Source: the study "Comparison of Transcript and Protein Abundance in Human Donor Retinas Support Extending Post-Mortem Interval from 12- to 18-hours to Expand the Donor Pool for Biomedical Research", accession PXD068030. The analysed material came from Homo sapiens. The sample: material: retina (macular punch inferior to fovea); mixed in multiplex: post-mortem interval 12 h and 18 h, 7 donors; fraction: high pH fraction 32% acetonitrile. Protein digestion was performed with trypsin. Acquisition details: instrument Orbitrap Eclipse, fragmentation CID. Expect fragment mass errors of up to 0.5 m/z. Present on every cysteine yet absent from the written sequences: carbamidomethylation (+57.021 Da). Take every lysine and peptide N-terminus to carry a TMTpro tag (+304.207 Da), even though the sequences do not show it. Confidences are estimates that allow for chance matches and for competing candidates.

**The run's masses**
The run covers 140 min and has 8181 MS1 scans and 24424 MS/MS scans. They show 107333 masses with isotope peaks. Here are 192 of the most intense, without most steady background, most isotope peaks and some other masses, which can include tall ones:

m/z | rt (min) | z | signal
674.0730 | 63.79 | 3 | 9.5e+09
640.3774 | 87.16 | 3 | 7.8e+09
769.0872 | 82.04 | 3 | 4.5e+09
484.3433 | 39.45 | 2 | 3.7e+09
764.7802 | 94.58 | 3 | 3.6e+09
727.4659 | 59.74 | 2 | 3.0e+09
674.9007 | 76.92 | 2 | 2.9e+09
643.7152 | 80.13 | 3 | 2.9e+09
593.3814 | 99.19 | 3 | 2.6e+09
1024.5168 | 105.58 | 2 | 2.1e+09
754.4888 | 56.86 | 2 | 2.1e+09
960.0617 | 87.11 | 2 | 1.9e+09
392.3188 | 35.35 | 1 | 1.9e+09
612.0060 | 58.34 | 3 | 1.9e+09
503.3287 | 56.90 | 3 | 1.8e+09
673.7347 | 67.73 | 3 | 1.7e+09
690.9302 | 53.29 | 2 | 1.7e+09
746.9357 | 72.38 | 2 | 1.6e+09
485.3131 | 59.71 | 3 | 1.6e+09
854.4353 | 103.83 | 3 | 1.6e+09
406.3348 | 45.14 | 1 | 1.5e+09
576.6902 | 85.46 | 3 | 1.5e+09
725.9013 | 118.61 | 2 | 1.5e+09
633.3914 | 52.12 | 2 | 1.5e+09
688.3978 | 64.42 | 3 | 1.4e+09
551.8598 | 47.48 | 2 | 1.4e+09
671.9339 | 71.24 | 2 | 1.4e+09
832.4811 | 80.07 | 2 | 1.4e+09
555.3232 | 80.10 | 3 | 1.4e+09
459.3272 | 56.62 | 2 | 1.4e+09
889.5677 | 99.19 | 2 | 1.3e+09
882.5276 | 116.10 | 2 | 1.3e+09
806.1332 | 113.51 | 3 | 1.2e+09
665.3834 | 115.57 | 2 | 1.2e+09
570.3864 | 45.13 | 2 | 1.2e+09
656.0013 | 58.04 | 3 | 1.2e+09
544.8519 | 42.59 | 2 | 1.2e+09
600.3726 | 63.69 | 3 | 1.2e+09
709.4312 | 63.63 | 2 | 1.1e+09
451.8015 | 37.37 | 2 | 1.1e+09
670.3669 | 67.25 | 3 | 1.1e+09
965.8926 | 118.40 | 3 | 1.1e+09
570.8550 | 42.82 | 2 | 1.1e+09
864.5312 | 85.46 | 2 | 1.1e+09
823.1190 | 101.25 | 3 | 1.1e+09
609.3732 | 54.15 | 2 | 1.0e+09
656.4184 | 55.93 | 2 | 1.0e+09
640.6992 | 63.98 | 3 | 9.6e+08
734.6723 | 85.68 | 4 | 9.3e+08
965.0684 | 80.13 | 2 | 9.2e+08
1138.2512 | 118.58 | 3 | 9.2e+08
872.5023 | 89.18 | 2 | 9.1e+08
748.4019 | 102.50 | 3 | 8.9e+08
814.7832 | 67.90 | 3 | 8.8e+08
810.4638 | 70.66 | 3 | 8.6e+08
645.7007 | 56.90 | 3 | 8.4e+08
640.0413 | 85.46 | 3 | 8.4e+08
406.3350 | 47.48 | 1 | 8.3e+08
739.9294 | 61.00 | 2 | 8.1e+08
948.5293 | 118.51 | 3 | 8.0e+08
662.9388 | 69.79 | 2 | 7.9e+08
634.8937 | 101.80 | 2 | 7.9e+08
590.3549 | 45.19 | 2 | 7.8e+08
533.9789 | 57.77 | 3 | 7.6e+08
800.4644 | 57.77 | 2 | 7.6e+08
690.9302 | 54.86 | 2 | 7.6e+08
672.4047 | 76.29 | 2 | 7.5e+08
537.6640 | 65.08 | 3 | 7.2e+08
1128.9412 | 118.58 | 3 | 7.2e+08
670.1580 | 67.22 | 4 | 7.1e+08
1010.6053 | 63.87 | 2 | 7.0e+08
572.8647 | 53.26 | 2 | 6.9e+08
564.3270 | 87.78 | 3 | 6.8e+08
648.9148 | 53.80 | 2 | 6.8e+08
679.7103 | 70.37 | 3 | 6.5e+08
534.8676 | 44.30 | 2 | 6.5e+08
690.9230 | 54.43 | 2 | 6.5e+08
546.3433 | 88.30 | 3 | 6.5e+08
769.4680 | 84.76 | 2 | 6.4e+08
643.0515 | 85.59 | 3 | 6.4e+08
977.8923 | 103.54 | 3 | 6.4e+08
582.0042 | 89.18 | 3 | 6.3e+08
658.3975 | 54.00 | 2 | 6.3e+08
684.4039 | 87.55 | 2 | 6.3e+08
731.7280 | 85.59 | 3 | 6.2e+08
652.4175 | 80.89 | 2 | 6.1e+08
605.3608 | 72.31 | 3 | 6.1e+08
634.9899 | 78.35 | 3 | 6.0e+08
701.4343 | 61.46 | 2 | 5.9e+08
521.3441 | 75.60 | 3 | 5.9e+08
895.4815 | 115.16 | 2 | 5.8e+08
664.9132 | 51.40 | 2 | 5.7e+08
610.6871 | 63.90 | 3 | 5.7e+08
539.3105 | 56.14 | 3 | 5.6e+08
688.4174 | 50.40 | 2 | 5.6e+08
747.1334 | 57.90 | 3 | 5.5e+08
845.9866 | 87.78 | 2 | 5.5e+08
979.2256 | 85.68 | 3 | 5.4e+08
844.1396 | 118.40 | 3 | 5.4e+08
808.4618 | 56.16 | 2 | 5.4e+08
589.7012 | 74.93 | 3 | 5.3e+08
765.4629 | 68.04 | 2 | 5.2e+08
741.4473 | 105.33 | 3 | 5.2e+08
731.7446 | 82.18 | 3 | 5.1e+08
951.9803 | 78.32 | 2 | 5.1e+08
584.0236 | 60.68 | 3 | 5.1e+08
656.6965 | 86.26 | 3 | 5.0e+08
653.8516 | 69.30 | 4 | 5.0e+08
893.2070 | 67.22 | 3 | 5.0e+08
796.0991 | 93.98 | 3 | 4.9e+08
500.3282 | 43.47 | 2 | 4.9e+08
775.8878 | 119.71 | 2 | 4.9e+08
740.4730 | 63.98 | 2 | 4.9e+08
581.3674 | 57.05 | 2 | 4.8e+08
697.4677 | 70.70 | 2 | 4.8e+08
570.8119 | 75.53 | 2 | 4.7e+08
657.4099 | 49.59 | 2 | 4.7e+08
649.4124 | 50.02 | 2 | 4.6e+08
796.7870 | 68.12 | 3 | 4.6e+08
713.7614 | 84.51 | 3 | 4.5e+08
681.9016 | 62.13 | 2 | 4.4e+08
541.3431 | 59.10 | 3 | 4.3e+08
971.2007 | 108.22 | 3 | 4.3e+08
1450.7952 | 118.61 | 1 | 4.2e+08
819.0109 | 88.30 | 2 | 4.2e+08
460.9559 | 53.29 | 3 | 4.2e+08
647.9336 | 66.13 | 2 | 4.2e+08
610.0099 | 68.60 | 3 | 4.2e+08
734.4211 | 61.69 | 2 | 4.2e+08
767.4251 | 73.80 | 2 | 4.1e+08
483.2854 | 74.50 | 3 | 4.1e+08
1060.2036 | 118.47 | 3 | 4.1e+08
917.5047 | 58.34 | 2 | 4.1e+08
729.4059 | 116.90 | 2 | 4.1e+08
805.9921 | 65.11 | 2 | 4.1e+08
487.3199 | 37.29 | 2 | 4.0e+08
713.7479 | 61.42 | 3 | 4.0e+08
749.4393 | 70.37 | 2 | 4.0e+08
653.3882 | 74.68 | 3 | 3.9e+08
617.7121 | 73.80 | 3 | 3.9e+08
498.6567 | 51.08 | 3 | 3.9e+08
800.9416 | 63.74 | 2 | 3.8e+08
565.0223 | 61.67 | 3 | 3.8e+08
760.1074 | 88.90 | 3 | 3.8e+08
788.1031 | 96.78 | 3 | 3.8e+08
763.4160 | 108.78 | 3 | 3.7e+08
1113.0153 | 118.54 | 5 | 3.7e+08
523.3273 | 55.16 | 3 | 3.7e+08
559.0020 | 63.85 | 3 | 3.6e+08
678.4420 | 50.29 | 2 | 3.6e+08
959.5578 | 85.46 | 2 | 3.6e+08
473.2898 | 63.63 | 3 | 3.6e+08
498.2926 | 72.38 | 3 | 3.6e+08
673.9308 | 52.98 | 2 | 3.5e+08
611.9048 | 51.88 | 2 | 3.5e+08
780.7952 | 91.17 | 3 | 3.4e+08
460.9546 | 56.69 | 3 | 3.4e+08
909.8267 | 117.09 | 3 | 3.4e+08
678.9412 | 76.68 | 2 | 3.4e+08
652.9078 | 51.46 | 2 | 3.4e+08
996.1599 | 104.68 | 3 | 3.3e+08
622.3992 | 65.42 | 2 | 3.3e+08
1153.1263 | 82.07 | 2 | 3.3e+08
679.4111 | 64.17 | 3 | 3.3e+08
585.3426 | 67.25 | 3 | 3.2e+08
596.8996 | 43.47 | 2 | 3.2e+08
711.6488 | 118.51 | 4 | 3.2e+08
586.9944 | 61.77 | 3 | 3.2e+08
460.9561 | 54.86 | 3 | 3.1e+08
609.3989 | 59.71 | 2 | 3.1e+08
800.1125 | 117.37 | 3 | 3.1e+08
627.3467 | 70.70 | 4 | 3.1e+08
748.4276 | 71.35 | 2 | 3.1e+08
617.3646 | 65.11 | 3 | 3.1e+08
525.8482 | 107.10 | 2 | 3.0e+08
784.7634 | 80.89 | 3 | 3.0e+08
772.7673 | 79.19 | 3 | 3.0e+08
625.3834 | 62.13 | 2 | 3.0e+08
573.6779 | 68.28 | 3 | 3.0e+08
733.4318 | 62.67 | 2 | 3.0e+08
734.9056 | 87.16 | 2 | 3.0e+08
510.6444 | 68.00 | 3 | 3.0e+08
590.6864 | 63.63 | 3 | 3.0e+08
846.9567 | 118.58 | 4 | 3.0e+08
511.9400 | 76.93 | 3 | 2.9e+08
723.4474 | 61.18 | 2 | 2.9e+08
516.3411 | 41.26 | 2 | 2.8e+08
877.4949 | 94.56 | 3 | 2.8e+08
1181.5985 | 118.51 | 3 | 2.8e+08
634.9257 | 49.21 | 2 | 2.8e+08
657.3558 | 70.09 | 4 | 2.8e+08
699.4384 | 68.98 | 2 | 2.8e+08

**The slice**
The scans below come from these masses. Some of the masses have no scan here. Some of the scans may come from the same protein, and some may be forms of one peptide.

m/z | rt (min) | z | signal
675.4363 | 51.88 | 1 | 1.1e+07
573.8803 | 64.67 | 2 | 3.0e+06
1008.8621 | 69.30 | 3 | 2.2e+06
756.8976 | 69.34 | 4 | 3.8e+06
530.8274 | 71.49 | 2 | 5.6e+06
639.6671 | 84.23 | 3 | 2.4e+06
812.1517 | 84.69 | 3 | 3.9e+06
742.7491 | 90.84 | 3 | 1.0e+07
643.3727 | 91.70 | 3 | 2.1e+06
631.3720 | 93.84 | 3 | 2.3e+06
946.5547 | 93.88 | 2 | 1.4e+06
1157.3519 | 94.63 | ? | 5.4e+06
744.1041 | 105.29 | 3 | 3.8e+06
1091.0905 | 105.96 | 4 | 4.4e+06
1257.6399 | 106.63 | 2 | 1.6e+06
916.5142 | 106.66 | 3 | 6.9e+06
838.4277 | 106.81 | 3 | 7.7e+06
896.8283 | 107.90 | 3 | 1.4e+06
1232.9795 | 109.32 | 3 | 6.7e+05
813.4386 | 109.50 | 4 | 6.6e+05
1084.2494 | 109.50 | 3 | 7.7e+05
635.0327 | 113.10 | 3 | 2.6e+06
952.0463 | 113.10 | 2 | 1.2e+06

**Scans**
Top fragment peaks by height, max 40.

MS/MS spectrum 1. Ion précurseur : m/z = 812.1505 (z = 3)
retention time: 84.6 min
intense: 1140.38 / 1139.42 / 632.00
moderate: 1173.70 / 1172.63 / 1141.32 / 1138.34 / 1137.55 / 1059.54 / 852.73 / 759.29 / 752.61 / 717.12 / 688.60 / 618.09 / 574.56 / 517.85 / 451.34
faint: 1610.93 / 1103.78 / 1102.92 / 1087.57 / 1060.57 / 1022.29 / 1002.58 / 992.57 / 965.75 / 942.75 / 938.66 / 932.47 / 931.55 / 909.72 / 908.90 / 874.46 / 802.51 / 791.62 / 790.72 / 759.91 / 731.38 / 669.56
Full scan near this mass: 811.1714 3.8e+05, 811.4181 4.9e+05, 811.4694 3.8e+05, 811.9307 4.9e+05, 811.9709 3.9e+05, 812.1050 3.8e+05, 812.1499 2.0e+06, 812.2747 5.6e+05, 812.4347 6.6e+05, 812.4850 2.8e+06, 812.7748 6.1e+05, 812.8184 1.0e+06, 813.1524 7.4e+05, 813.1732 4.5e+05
ID: SKPILDLGAEALIMQAR
Est. probability: 99%
Close rivals: none in contention
Fragment matches:
618.09  y5
731.38  y6
802.51  y7
931.55  y8
1002.58  y9
1059.54  y10
1172.63  y11
1610.93  y15
517.85  b4++
574.56  b5++
632.00  b6++
688.60  b7++
717.12  b8++
752.61  b9++
852.73  b11++
908.90  b12++
965.75  b13++
1060.57  y10 isotope
1173.70  y11 isotope

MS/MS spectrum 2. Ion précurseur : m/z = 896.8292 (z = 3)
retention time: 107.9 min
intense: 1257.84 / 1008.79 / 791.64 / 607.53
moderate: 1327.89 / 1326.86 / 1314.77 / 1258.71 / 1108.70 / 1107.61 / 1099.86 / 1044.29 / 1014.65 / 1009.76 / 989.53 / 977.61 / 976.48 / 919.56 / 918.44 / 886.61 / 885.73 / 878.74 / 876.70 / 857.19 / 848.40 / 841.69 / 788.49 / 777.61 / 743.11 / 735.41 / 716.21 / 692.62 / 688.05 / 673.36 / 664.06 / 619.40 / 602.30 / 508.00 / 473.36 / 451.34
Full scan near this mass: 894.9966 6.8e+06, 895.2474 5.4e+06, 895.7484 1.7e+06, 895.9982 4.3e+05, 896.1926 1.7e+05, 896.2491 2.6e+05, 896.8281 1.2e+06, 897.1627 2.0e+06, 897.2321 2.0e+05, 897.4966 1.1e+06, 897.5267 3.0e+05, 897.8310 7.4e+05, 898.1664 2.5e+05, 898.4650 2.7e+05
ID: ELQLILQALGTSQANMAEGQLR
Est. probability: 90%
Close rivals: none in contention
Fragment matches:
473.36  y4
602.30  y5
673.36  y6
918.44  y8
989.53  y9
788.49  b4
1014.65  b6
508.00  b6++
1326.86  b9
743.11  b11++
1008.79  b16++
1044.29  b17++
1108.70  b18++
1257.84  b21++
777.61  b12-H2O++
841.69  b13-H2O++
1099.86  b18-H2O++
919.56  y8 isotope
1327.89  b9 isotope

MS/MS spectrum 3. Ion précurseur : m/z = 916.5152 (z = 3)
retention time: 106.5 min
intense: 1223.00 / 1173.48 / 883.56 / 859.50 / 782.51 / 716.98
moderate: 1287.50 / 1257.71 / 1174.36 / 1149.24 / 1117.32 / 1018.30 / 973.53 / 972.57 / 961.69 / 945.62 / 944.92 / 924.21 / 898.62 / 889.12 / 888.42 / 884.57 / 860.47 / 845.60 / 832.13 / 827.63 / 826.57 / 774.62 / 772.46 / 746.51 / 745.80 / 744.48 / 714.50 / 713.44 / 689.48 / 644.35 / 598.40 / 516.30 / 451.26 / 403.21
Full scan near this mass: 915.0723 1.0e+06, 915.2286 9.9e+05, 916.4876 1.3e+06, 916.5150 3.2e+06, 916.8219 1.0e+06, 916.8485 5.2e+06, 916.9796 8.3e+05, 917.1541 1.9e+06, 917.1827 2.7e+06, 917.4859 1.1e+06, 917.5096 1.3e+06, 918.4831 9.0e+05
ID: VQVLTAGSLM[Oxidation]GLGDIISQQLVER
Est. probability: 99%
Close rivals: none in contention
Fragment matches:
403.21  y3
516.30  y4
644.35  y5
772.46  y6
859.50  y7
972.57  y8
1257.71  y11
744.48  b4
845.60  b5
689.48  b11++
745.80  b12++
774.62  b13++
832.13  b14++
944.92  b16++
1173.48  b20++
1223.00  b21++
1287.50  b22++
898.62  b6-H2O
888.42  b15++ or y16++
860.47  y7 isotope

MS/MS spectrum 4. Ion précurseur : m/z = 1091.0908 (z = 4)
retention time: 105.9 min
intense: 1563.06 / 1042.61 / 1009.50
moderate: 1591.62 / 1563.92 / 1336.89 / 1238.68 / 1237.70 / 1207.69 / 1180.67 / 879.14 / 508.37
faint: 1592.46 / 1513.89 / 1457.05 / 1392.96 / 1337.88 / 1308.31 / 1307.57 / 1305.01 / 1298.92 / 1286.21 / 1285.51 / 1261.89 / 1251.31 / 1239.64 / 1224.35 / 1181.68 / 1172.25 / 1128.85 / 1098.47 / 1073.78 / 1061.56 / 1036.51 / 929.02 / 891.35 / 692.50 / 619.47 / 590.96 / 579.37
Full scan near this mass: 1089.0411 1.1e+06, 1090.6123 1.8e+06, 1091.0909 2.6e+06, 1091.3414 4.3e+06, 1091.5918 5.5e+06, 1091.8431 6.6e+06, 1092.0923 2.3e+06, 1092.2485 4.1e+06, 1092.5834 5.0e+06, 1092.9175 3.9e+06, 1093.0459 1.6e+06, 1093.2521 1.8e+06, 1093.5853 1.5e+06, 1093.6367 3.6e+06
ID: FCEELDPEKPSDSLSASLGLQLVGPYDILAGK
Est. probability: 90%
Close rivals: none in contention
Fragment matches:
508.37  y2
579.37  y3
692.50  y4
1180.67  y8
590.96  y8++
1237.70  y9
619.47  y9++
1336.89  y10
1098.47  b6
879.14  b9++
1128.85  b14++
1172.25  b15++
1251.31  b17++
1392.96  b20++
1457.05  b21++
1563.06  b23++
1591.62  b24++
1207.69  b16++ or y29+++
1181.68  y8 isotope
1238.68  y9 isotope
1337.88  y10 isotope

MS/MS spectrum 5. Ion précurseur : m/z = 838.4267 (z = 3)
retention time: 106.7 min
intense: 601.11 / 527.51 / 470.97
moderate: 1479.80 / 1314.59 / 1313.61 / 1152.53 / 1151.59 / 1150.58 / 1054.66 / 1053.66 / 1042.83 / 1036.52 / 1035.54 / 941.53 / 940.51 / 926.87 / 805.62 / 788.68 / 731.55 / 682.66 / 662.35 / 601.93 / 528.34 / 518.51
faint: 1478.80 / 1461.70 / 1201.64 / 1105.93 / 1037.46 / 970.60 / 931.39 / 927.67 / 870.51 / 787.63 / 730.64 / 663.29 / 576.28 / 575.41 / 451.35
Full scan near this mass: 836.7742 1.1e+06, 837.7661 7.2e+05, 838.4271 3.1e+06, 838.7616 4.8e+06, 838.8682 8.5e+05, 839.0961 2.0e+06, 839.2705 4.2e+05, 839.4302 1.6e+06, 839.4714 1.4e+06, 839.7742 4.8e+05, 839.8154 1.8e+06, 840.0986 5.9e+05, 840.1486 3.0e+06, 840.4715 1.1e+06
ID: AFGFNVLFYDPYLSDGVER
Est. probability: 90%
Close rivals: none in contention
Fragment matches:
575.41  y5
662.35  y6
1035.54  y9
518.51  y9++
1150.58  y10
1313.61  y11
787.63  y13++
940.51  b6
470.97  b6++
1053.66  b7
527.51  b7++
601.11  b8++
682.66  b9++
1478.80  b10
788.68  b11++
926.87  b13++
1105.93  b17++
663.29  y6 isotope
1054.66  b7 isotope

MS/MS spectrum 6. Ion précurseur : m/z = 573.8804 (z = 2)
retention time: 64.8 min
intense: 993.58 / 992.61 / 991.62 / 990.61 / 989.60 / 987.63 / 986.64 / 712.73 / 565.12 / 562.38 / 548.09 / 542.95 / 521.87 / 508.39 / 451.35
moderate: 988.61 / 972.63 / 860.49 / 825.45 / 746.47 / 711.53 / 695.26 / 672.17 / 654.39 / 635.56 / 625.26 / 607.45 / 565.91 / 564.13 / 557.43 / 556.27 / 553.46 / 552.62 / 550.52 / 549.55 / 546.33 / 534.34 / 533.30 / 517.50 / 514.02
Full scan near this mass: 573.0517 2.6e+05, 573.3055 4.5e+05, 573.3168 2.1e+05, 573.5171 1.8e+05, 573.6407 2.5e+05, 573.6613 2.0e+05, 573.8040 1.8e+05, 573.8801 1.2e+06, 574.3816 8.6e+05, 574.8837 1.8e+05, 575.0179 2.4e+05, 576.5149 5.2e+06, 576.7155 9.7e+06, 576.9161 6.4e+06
ID: LGSALLIR
Est. probability: 60%
Close rivals: another sequence or form (40%)
Fragment matches:
562.38  b3
746.47  b5
972.63  b7
534.34  a3
565.12  p-H2O++

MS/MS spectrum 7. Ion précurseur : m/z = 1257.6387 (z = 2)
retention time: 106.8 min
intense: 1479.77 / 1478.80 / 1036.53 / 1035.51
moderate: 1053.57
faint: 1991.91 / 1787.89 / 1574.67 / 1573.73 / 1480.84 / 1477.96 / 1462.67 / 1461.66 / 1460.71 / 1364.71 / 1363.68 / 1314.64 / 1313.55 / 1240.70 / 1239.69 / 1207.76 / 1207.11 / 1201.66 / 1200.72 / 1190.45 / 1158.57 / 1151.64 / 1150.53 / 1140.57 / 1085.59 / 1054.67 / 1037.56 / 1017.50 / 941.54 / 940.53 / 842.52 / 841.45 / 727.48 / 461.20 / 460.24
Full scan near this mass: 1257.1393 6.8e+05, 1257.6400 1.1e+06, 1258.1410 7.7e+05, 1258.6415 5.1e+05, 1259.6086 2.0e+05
ID: AFGFNVLFYDPYLSDGVER as its M+1 isotope
Est. probability: 90%
Close rivals: none in contention
Fragment matches:
460.24  y4
1035.51  y9
1150.53  y10
1313.55  y11
1460.71  y12
1573.73  y13
727.48  b4
841.45  b5
940.53  b6
1053.57  b7
1200.72  b8
1363.68  b9
1478.80  b10
1017.50  y9-H2O
1461.66  b10-NH3
461.20  y4 isotope
842.52  b5 isotope
941.54  b6 isotope
1036.53  y9 isotope
1054.67  b7 isotope
1201.66  b8 isotope
1314.64  y11 isotope
1364.71  b9 isotope
1462.67  b10-NH3 isotope
1479.77  b10 isotope
1574.67  y13 isotope

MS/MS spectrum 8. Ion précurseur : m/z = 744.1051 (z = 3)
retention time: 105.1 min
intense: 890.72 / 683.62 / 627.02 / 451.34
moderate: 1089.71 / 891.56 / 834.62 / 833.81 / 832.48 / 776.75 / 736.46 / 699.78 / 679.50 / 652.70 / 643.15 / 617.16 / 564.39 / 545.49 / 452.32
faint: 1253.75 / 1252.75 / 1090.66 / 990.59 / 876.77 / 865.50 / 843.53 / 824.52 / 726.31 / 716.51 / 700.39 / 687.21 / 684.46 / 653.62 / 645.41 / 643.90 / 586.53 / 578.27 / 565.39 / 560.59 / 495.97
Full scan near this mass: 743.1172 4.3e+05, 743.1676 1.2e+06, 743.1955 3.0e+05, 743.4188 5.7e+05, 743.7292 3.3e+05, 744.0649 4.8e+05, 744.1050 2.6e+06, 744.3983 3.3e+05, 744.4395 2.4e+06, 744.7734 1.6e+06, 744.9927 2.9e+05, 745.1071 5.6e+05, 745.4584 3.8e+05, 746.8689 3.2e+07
ID: NLPTIFVYLEGDIK
Est. probability: 99%
Close rivals: none in contention
Fragment matches:
451.34  y1
564.39  y2
679.50  y3
736.46  y4
865.50  y5
843.53  b5
990.59  b6
495.97  b6++
1089.71  b7
545.49  b7++
1252.75  b8
627.02  b8++
683.62  b9++
776.75  b11++
833.81  b12++
890.72  b13++
452.32  y1 isotope
565.39  y2 isotope
1090.66  b7 isotope
1253.75  b8 isotope

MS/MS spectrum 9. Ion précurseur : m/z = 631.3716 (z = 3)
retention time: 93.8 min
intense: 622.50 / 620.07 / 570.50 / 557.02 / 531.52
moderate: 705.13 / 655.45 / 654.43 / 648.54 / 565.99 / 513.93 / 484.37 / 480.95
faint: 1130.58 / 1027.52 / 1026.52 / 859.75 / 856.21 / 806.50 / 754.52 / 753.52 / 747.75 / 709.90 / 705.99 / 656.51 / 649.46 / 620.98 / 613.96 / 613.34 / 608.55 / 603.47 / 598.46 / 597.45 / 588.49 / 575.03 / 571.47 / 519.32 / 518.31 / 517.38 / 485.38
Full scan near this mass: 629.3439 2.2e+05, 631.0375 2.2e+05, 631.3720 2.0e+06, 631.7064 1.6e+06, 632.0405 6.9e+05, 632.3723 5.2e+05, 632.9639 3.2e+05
ID: ALMEGYGLVGLPLVR
Est. probability: 99%
Close rivals: none in contention
Fragment matches:
484.37  y4
597.45  y5
654.43  y6
753.52  y7
806.50  b5
1026.52  b7
513.93  b7++
570.50  b8++
620.07  b9++
648.54  b10++
705.13  b11++
859.75  b14++
485.38  y4 isotope
598.46  y5 isotope
655.45  y6 isotope
754.52  y7 isotope
1027.52  b7 isotope

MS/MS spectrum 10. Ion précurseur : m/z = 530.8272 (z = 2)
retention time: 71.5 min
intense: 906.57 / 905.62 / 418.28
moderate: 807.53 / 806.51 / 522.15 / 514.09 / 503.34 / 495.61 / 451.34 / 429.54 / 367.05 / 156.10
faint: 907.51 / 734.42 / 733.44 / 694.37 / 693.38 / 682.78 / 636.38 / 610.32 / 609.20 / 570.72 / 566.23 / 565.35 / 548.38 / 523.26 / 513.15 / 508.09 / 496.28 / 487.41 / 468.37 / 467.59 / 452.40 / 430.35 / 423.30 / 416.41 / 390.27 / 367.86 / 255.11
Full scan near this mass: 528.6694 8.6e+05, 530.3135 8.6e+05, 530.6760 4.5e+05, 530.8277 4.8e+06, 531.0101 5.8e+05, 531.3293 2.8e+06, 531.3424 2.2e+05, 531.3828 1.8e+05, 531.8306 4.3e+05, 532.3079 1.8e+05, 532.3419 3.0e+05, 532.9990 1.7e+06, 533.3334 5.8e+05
ID: LFAGLVH
Est. probability: 99%
Close rivals: none in contention
Fragment matches:
156.10  y1
255.11  y2
496.28  y5
418.28  b1
565.35  b2
636.38  b3
693.38  b4
806.51  b5
905.62  b6
548.38  b2-NH3
390.27  a1
522.15  p-H2O++

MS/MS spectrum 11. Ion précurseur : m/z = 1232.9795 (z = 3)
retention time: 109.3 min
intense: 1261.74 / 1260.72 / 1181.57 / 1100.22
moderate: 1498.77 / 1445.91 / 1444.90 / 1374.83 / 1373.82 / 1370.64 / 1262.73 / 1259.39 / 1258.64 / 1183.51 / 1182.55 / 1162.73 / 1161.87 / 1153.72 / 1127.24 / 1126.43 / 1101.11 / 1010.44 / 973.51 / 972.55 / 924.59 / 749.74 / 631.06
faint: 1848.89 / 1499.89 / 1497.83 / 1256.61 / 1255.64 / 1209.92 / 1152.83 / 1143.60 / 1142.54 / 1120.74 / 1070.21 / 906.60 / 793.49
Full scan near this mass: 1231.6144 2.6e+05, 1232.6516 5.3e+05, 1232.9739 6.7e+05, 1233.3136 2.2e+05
ID: NWEEFGNPDGPQATSFGIALPAWIVDQK as its M+1 isotope
Est. probability: 80%
Close rivals: another sequence or form (20%)
Fragment matches:
793.49  y4
906.60  y5
1260.72  y8
631.06  y8++
1373.82  y9
1444.90  y10
1010.44  b5
1181.57  b7
924.59  b14++
1070.21  b17++
1126.43  b18++
1161.87  b19++
1209.92  y20++ or b20-H2O++
1182.55  b7 isotope
1261.74  y8 isotope

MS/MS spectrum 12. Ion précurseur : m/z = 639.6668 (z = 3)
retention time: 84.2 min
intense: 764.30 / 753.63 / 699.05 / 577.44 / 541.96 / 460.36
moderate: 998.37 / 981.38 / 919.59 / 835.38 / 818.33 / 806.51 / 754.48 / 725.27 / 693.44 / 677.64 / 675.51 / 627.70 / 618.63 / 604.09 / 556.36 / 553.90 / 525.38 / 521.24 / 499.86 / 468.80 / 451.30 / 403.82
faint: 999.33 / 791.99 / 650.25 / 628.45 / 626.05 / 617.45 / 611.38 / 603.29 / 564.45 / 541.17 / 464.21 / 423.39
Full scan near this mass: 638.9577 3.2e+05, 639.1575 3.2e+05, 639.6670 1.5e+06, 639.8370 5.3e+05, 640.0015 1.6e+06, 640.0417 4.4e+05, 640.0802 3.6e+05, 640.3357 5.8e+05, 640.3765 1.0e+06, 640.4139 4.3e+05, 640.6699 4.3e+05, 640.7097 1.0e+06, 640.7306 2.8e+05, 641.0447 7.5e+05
ID: IFQILYANEGECR
Est. probability: 99%
Close rivals: none in contention
Fragment matches:
464.21  y3
521.24  y4
650.25  y5
764.30  y6
835.38  y7
998.37  y8
499.86  y8++
556.36  y9++
693.44  b3
806.51  b4
919.59  b5
541.96  b6++
577.44  b7++
699.05  b9++
791.99  b11++
818.33  y7-NH3
981.38  y8-NH3
675.51  b3-H2O
999.33  y8 isotope

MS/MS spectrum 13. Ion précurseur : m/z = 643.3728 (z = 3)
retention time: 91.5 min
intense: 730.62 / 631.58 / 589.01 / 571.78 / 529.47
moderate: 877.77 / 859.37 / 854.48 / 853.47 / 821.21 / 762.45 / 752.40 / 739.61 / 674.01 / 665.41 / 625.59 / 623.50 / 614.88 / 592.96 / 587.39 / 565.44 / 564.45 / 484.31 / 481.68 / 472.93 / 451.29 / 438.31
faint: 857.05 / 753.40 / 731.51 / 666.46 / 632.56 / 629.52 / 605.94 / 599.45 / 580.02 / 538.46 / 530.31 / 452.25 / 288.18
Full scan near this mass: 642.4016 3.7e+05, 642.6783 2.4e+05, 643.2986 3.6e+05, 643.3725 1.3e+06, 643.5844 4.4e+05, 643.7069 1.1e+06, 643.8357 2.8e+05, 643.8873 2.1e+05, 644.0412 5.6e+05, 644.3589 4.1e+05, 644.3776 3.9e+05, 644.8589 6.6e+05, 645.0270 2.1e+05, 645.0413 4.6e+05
ID: EASGLLSLTSTLYLR
Est. probability: 99%
Close rivals: none in contention
Fragment matches:
288.18  y2
451.29  y3
564.45  y4
665.41  y5
752.40  y6
853.47  y7
762.45  b5
538.46  b8++
589.01  b9++
821.21  b13++
877.77  b14++
472.93  b7-H2O++
529.47  b8-H2O++
580.02  b9-H2O++
623.50  b10-H2O++
674.01  b11-H2O++
730.62  b12-H2O++
452.25  y3 isotope
666.46  y5 isotope
753.40  y6 isotope
854.48  y7 isotope

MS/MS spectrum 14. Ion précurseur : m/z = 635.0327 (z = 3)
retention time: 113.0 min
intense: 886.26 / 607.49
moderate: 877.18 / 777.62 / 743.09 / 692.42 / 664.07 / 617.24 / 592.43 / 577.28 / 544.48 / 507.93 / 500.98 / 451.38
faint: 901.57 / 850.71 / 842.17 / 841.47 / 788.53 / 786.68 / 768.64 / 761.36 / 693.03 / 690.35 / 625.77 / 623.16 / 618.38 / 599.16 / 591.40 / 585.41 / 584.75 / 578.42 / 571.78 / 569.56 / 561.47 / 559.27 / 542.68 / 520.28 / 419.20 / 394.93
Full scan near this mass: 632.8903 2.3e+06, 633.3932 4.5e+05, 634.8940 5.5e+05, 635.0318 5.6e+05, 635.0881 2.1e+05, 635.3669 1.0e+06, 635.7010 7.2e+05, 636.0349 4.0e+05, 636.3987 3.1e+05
Against scan 2, this peptide measures about 785.39 Da lighter. Shared peaks include scan 2's b4, b6++ and b11++.
ID: ELQLILQALGTSQAN
Est. probability: 90%
Close rivals: none in contention
Fragment matches:
419.20  y4
520.28  y5
577.28  y6
690.35  y7
761.36  y8
788.53  b4
901.57  b5
451.38  b5++
507.93  b6++
571.78  b7++
607.49  b8++
664.07  b9++
692.42  b10++
743.09  b11++
786.68  b12++
850.71  b13++
886.26  b14++
559.27  y6-H2O
777.62  b12-H2O++
841.47  b13-H2O++
877.18  b14-H2O++
578.42  y6 isotope

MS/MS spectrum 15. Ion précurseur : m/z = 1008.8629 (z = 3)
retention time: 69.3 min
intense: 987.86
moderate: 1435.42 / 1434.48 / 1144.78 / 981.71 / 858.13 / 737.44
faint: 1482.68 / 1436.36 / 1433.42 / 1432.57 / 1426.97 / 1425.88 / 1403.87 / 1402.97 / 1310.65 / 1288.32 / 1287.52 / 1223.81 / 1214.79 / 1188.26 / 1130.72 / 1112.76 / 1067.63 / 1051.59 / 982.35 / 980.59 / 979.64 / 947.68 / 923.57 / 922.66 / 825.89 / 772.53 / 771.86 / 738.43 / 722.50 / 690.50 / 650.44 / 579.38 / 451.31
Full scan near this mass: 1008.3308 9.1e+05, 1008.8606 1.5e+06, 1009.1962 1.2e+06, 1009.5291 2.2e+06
ID: M[Oxidation]KPWFEVGDENSGWSAQK
Est. probability: 98%
Close rivals: none in contention
Fragment matches:
451.31  y1
579.38  y2
650.44  y3
737.44  y4
923.57  y5
980.59  y6
1067.63  y7
1310.65  y9
1482.68  y11
981.71  b3
722.50  b6++
771.86  b7++
858.13  b9++
922.66  b10++
979.64  b11++
1051.59  b13++
1144.78  b14++
1188.26  b15++
1223.81  b16++
1214.79  b16-H2O++
1287.52  y17++ or b17++
738.43  y4 isotope

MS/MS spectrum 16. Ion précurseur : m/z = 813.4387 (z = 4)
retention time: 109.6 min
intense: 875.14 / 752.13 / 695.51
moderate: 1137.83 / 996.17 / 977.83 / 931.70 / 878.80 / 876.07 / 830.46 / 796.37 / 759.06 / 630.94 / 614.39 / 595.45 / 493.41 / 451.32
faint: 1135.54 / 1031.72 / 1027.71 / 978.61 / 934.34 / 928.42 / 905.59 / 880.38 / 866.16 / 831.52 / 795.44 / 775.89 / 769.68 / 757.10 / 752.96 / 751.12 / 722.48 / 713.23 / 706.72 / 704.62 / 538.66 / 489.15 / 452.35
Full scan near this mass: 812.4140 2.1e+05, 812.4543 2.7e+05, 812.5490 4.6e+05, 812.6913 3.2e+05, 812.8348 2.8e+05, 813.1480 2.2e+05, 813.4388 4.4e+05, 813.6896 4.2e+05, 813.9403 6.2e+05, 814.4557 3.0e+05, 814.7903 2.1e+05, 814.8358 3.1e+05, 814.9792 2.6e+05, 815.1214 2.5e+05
ID: EALAQCVLAEIPQQVVGYFN[Deamidated]TYK
Est. probability: 85%
Close rivals: another sequence or form (15%)
Fragment matches:
451.32  y1
614.39  y2
830.46  y4
875.14  y12++
931.70  y13++
996.17  y14++
1031.72  y15++
595.45  b8++
630.94  b9++
695.51  b10++
752.13  b11++
928.42  b14++
1027.71  b16++
866.16  y12-H2O++
1137.83  y17++ or b18++
452.35  y1 isotope
831.52  y4 isotope

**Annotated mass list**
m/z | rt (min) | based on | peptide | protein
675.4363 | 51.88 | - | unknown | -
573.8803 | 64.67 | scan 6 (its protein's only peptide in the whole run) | LGSALLIR (uncertain) | COL19A1, if the peptide is right (rests on one peptide)
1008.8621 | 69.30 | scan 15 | M[Oxidation]KPWFEVGDENSGWSAQK | USO1
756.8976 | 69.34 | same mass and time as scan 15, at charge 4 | M[Oxidation]KPWFEVGDENSGWSAQK | USO1
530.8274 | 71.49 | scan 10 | LFAGLVH | CRYL1
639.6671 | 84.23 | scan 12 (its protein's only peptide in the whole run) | IFQILYANEGECR | ROCK1 (rests on one peptide)
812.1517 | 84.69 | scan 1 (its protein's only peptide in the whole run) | SKPILDLGAEALIMQAR | ARMC6 (rests on one peptide)
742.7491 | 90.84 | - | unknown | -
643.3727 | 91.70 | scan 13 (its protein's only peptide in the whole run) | EASGLLSLTSTLYLR | BCAM (rests on one peptide)
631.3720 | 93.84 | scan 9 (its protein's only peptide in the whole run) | ALMEGYGLVGLPLVR | IQSEC3 (rests on one peptide)
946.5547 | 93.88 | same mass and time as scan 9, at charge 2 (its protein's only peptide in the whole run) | ALMEGYGLVGLPLVR | IQSEC3 (rests on one peptide)
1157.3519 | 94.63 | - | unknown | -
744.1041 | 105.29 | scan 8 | NLPTIFVYLEGDIK | PDCL3
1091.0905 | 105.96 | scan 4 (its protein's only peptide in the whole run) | FCEELDPEKPSDSLSASLGLQLVGPYDILAGK | HPF1 (rests on one peptide)
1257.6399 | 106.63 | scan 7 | AFGFNVLFYDPYLSDGVER as its M+1 isotope | CTBP1
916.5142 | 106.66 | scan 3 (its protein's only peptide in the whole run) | VQVLTAGSLM[Oxidation]GLGDIISQQLVER | MPV17 (rests on one peptide)
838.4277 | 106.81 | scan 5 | AFGFNVLFYDPYLSDGVER | CTBP1
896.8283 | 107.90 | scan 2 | ELQLILQALGTSQANMAEGQLR | GATB
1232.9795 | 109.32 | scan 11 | NWEEFGNPDGPQATSFGIALPAWIVDQK as its M+1 isotope (uncertain) | SEC63, if the peptide is right
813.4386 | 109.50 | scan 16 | EALAQCVLAEIPQQVVGYFN[Deamidated]TYK | CPNE3
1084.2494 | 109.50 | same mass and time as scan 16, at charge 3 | EALAQCVLAEIPQQVVGYFN[Deamidated]TYK | CPNE3
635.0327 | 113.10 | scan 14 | ELQLILQALGTSQAN | GATB
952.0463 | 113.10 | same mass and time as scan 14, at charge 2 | ELQLILQALGTSQAN | GATB

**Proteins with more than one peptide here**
- Scans 2 and 14: 2 peptides of Glutamyl-tRNA(Gln) amidotransferase subunit B, mitochondrial (GATB, O75879). These scans cover residues 238-259 of its 557 residues.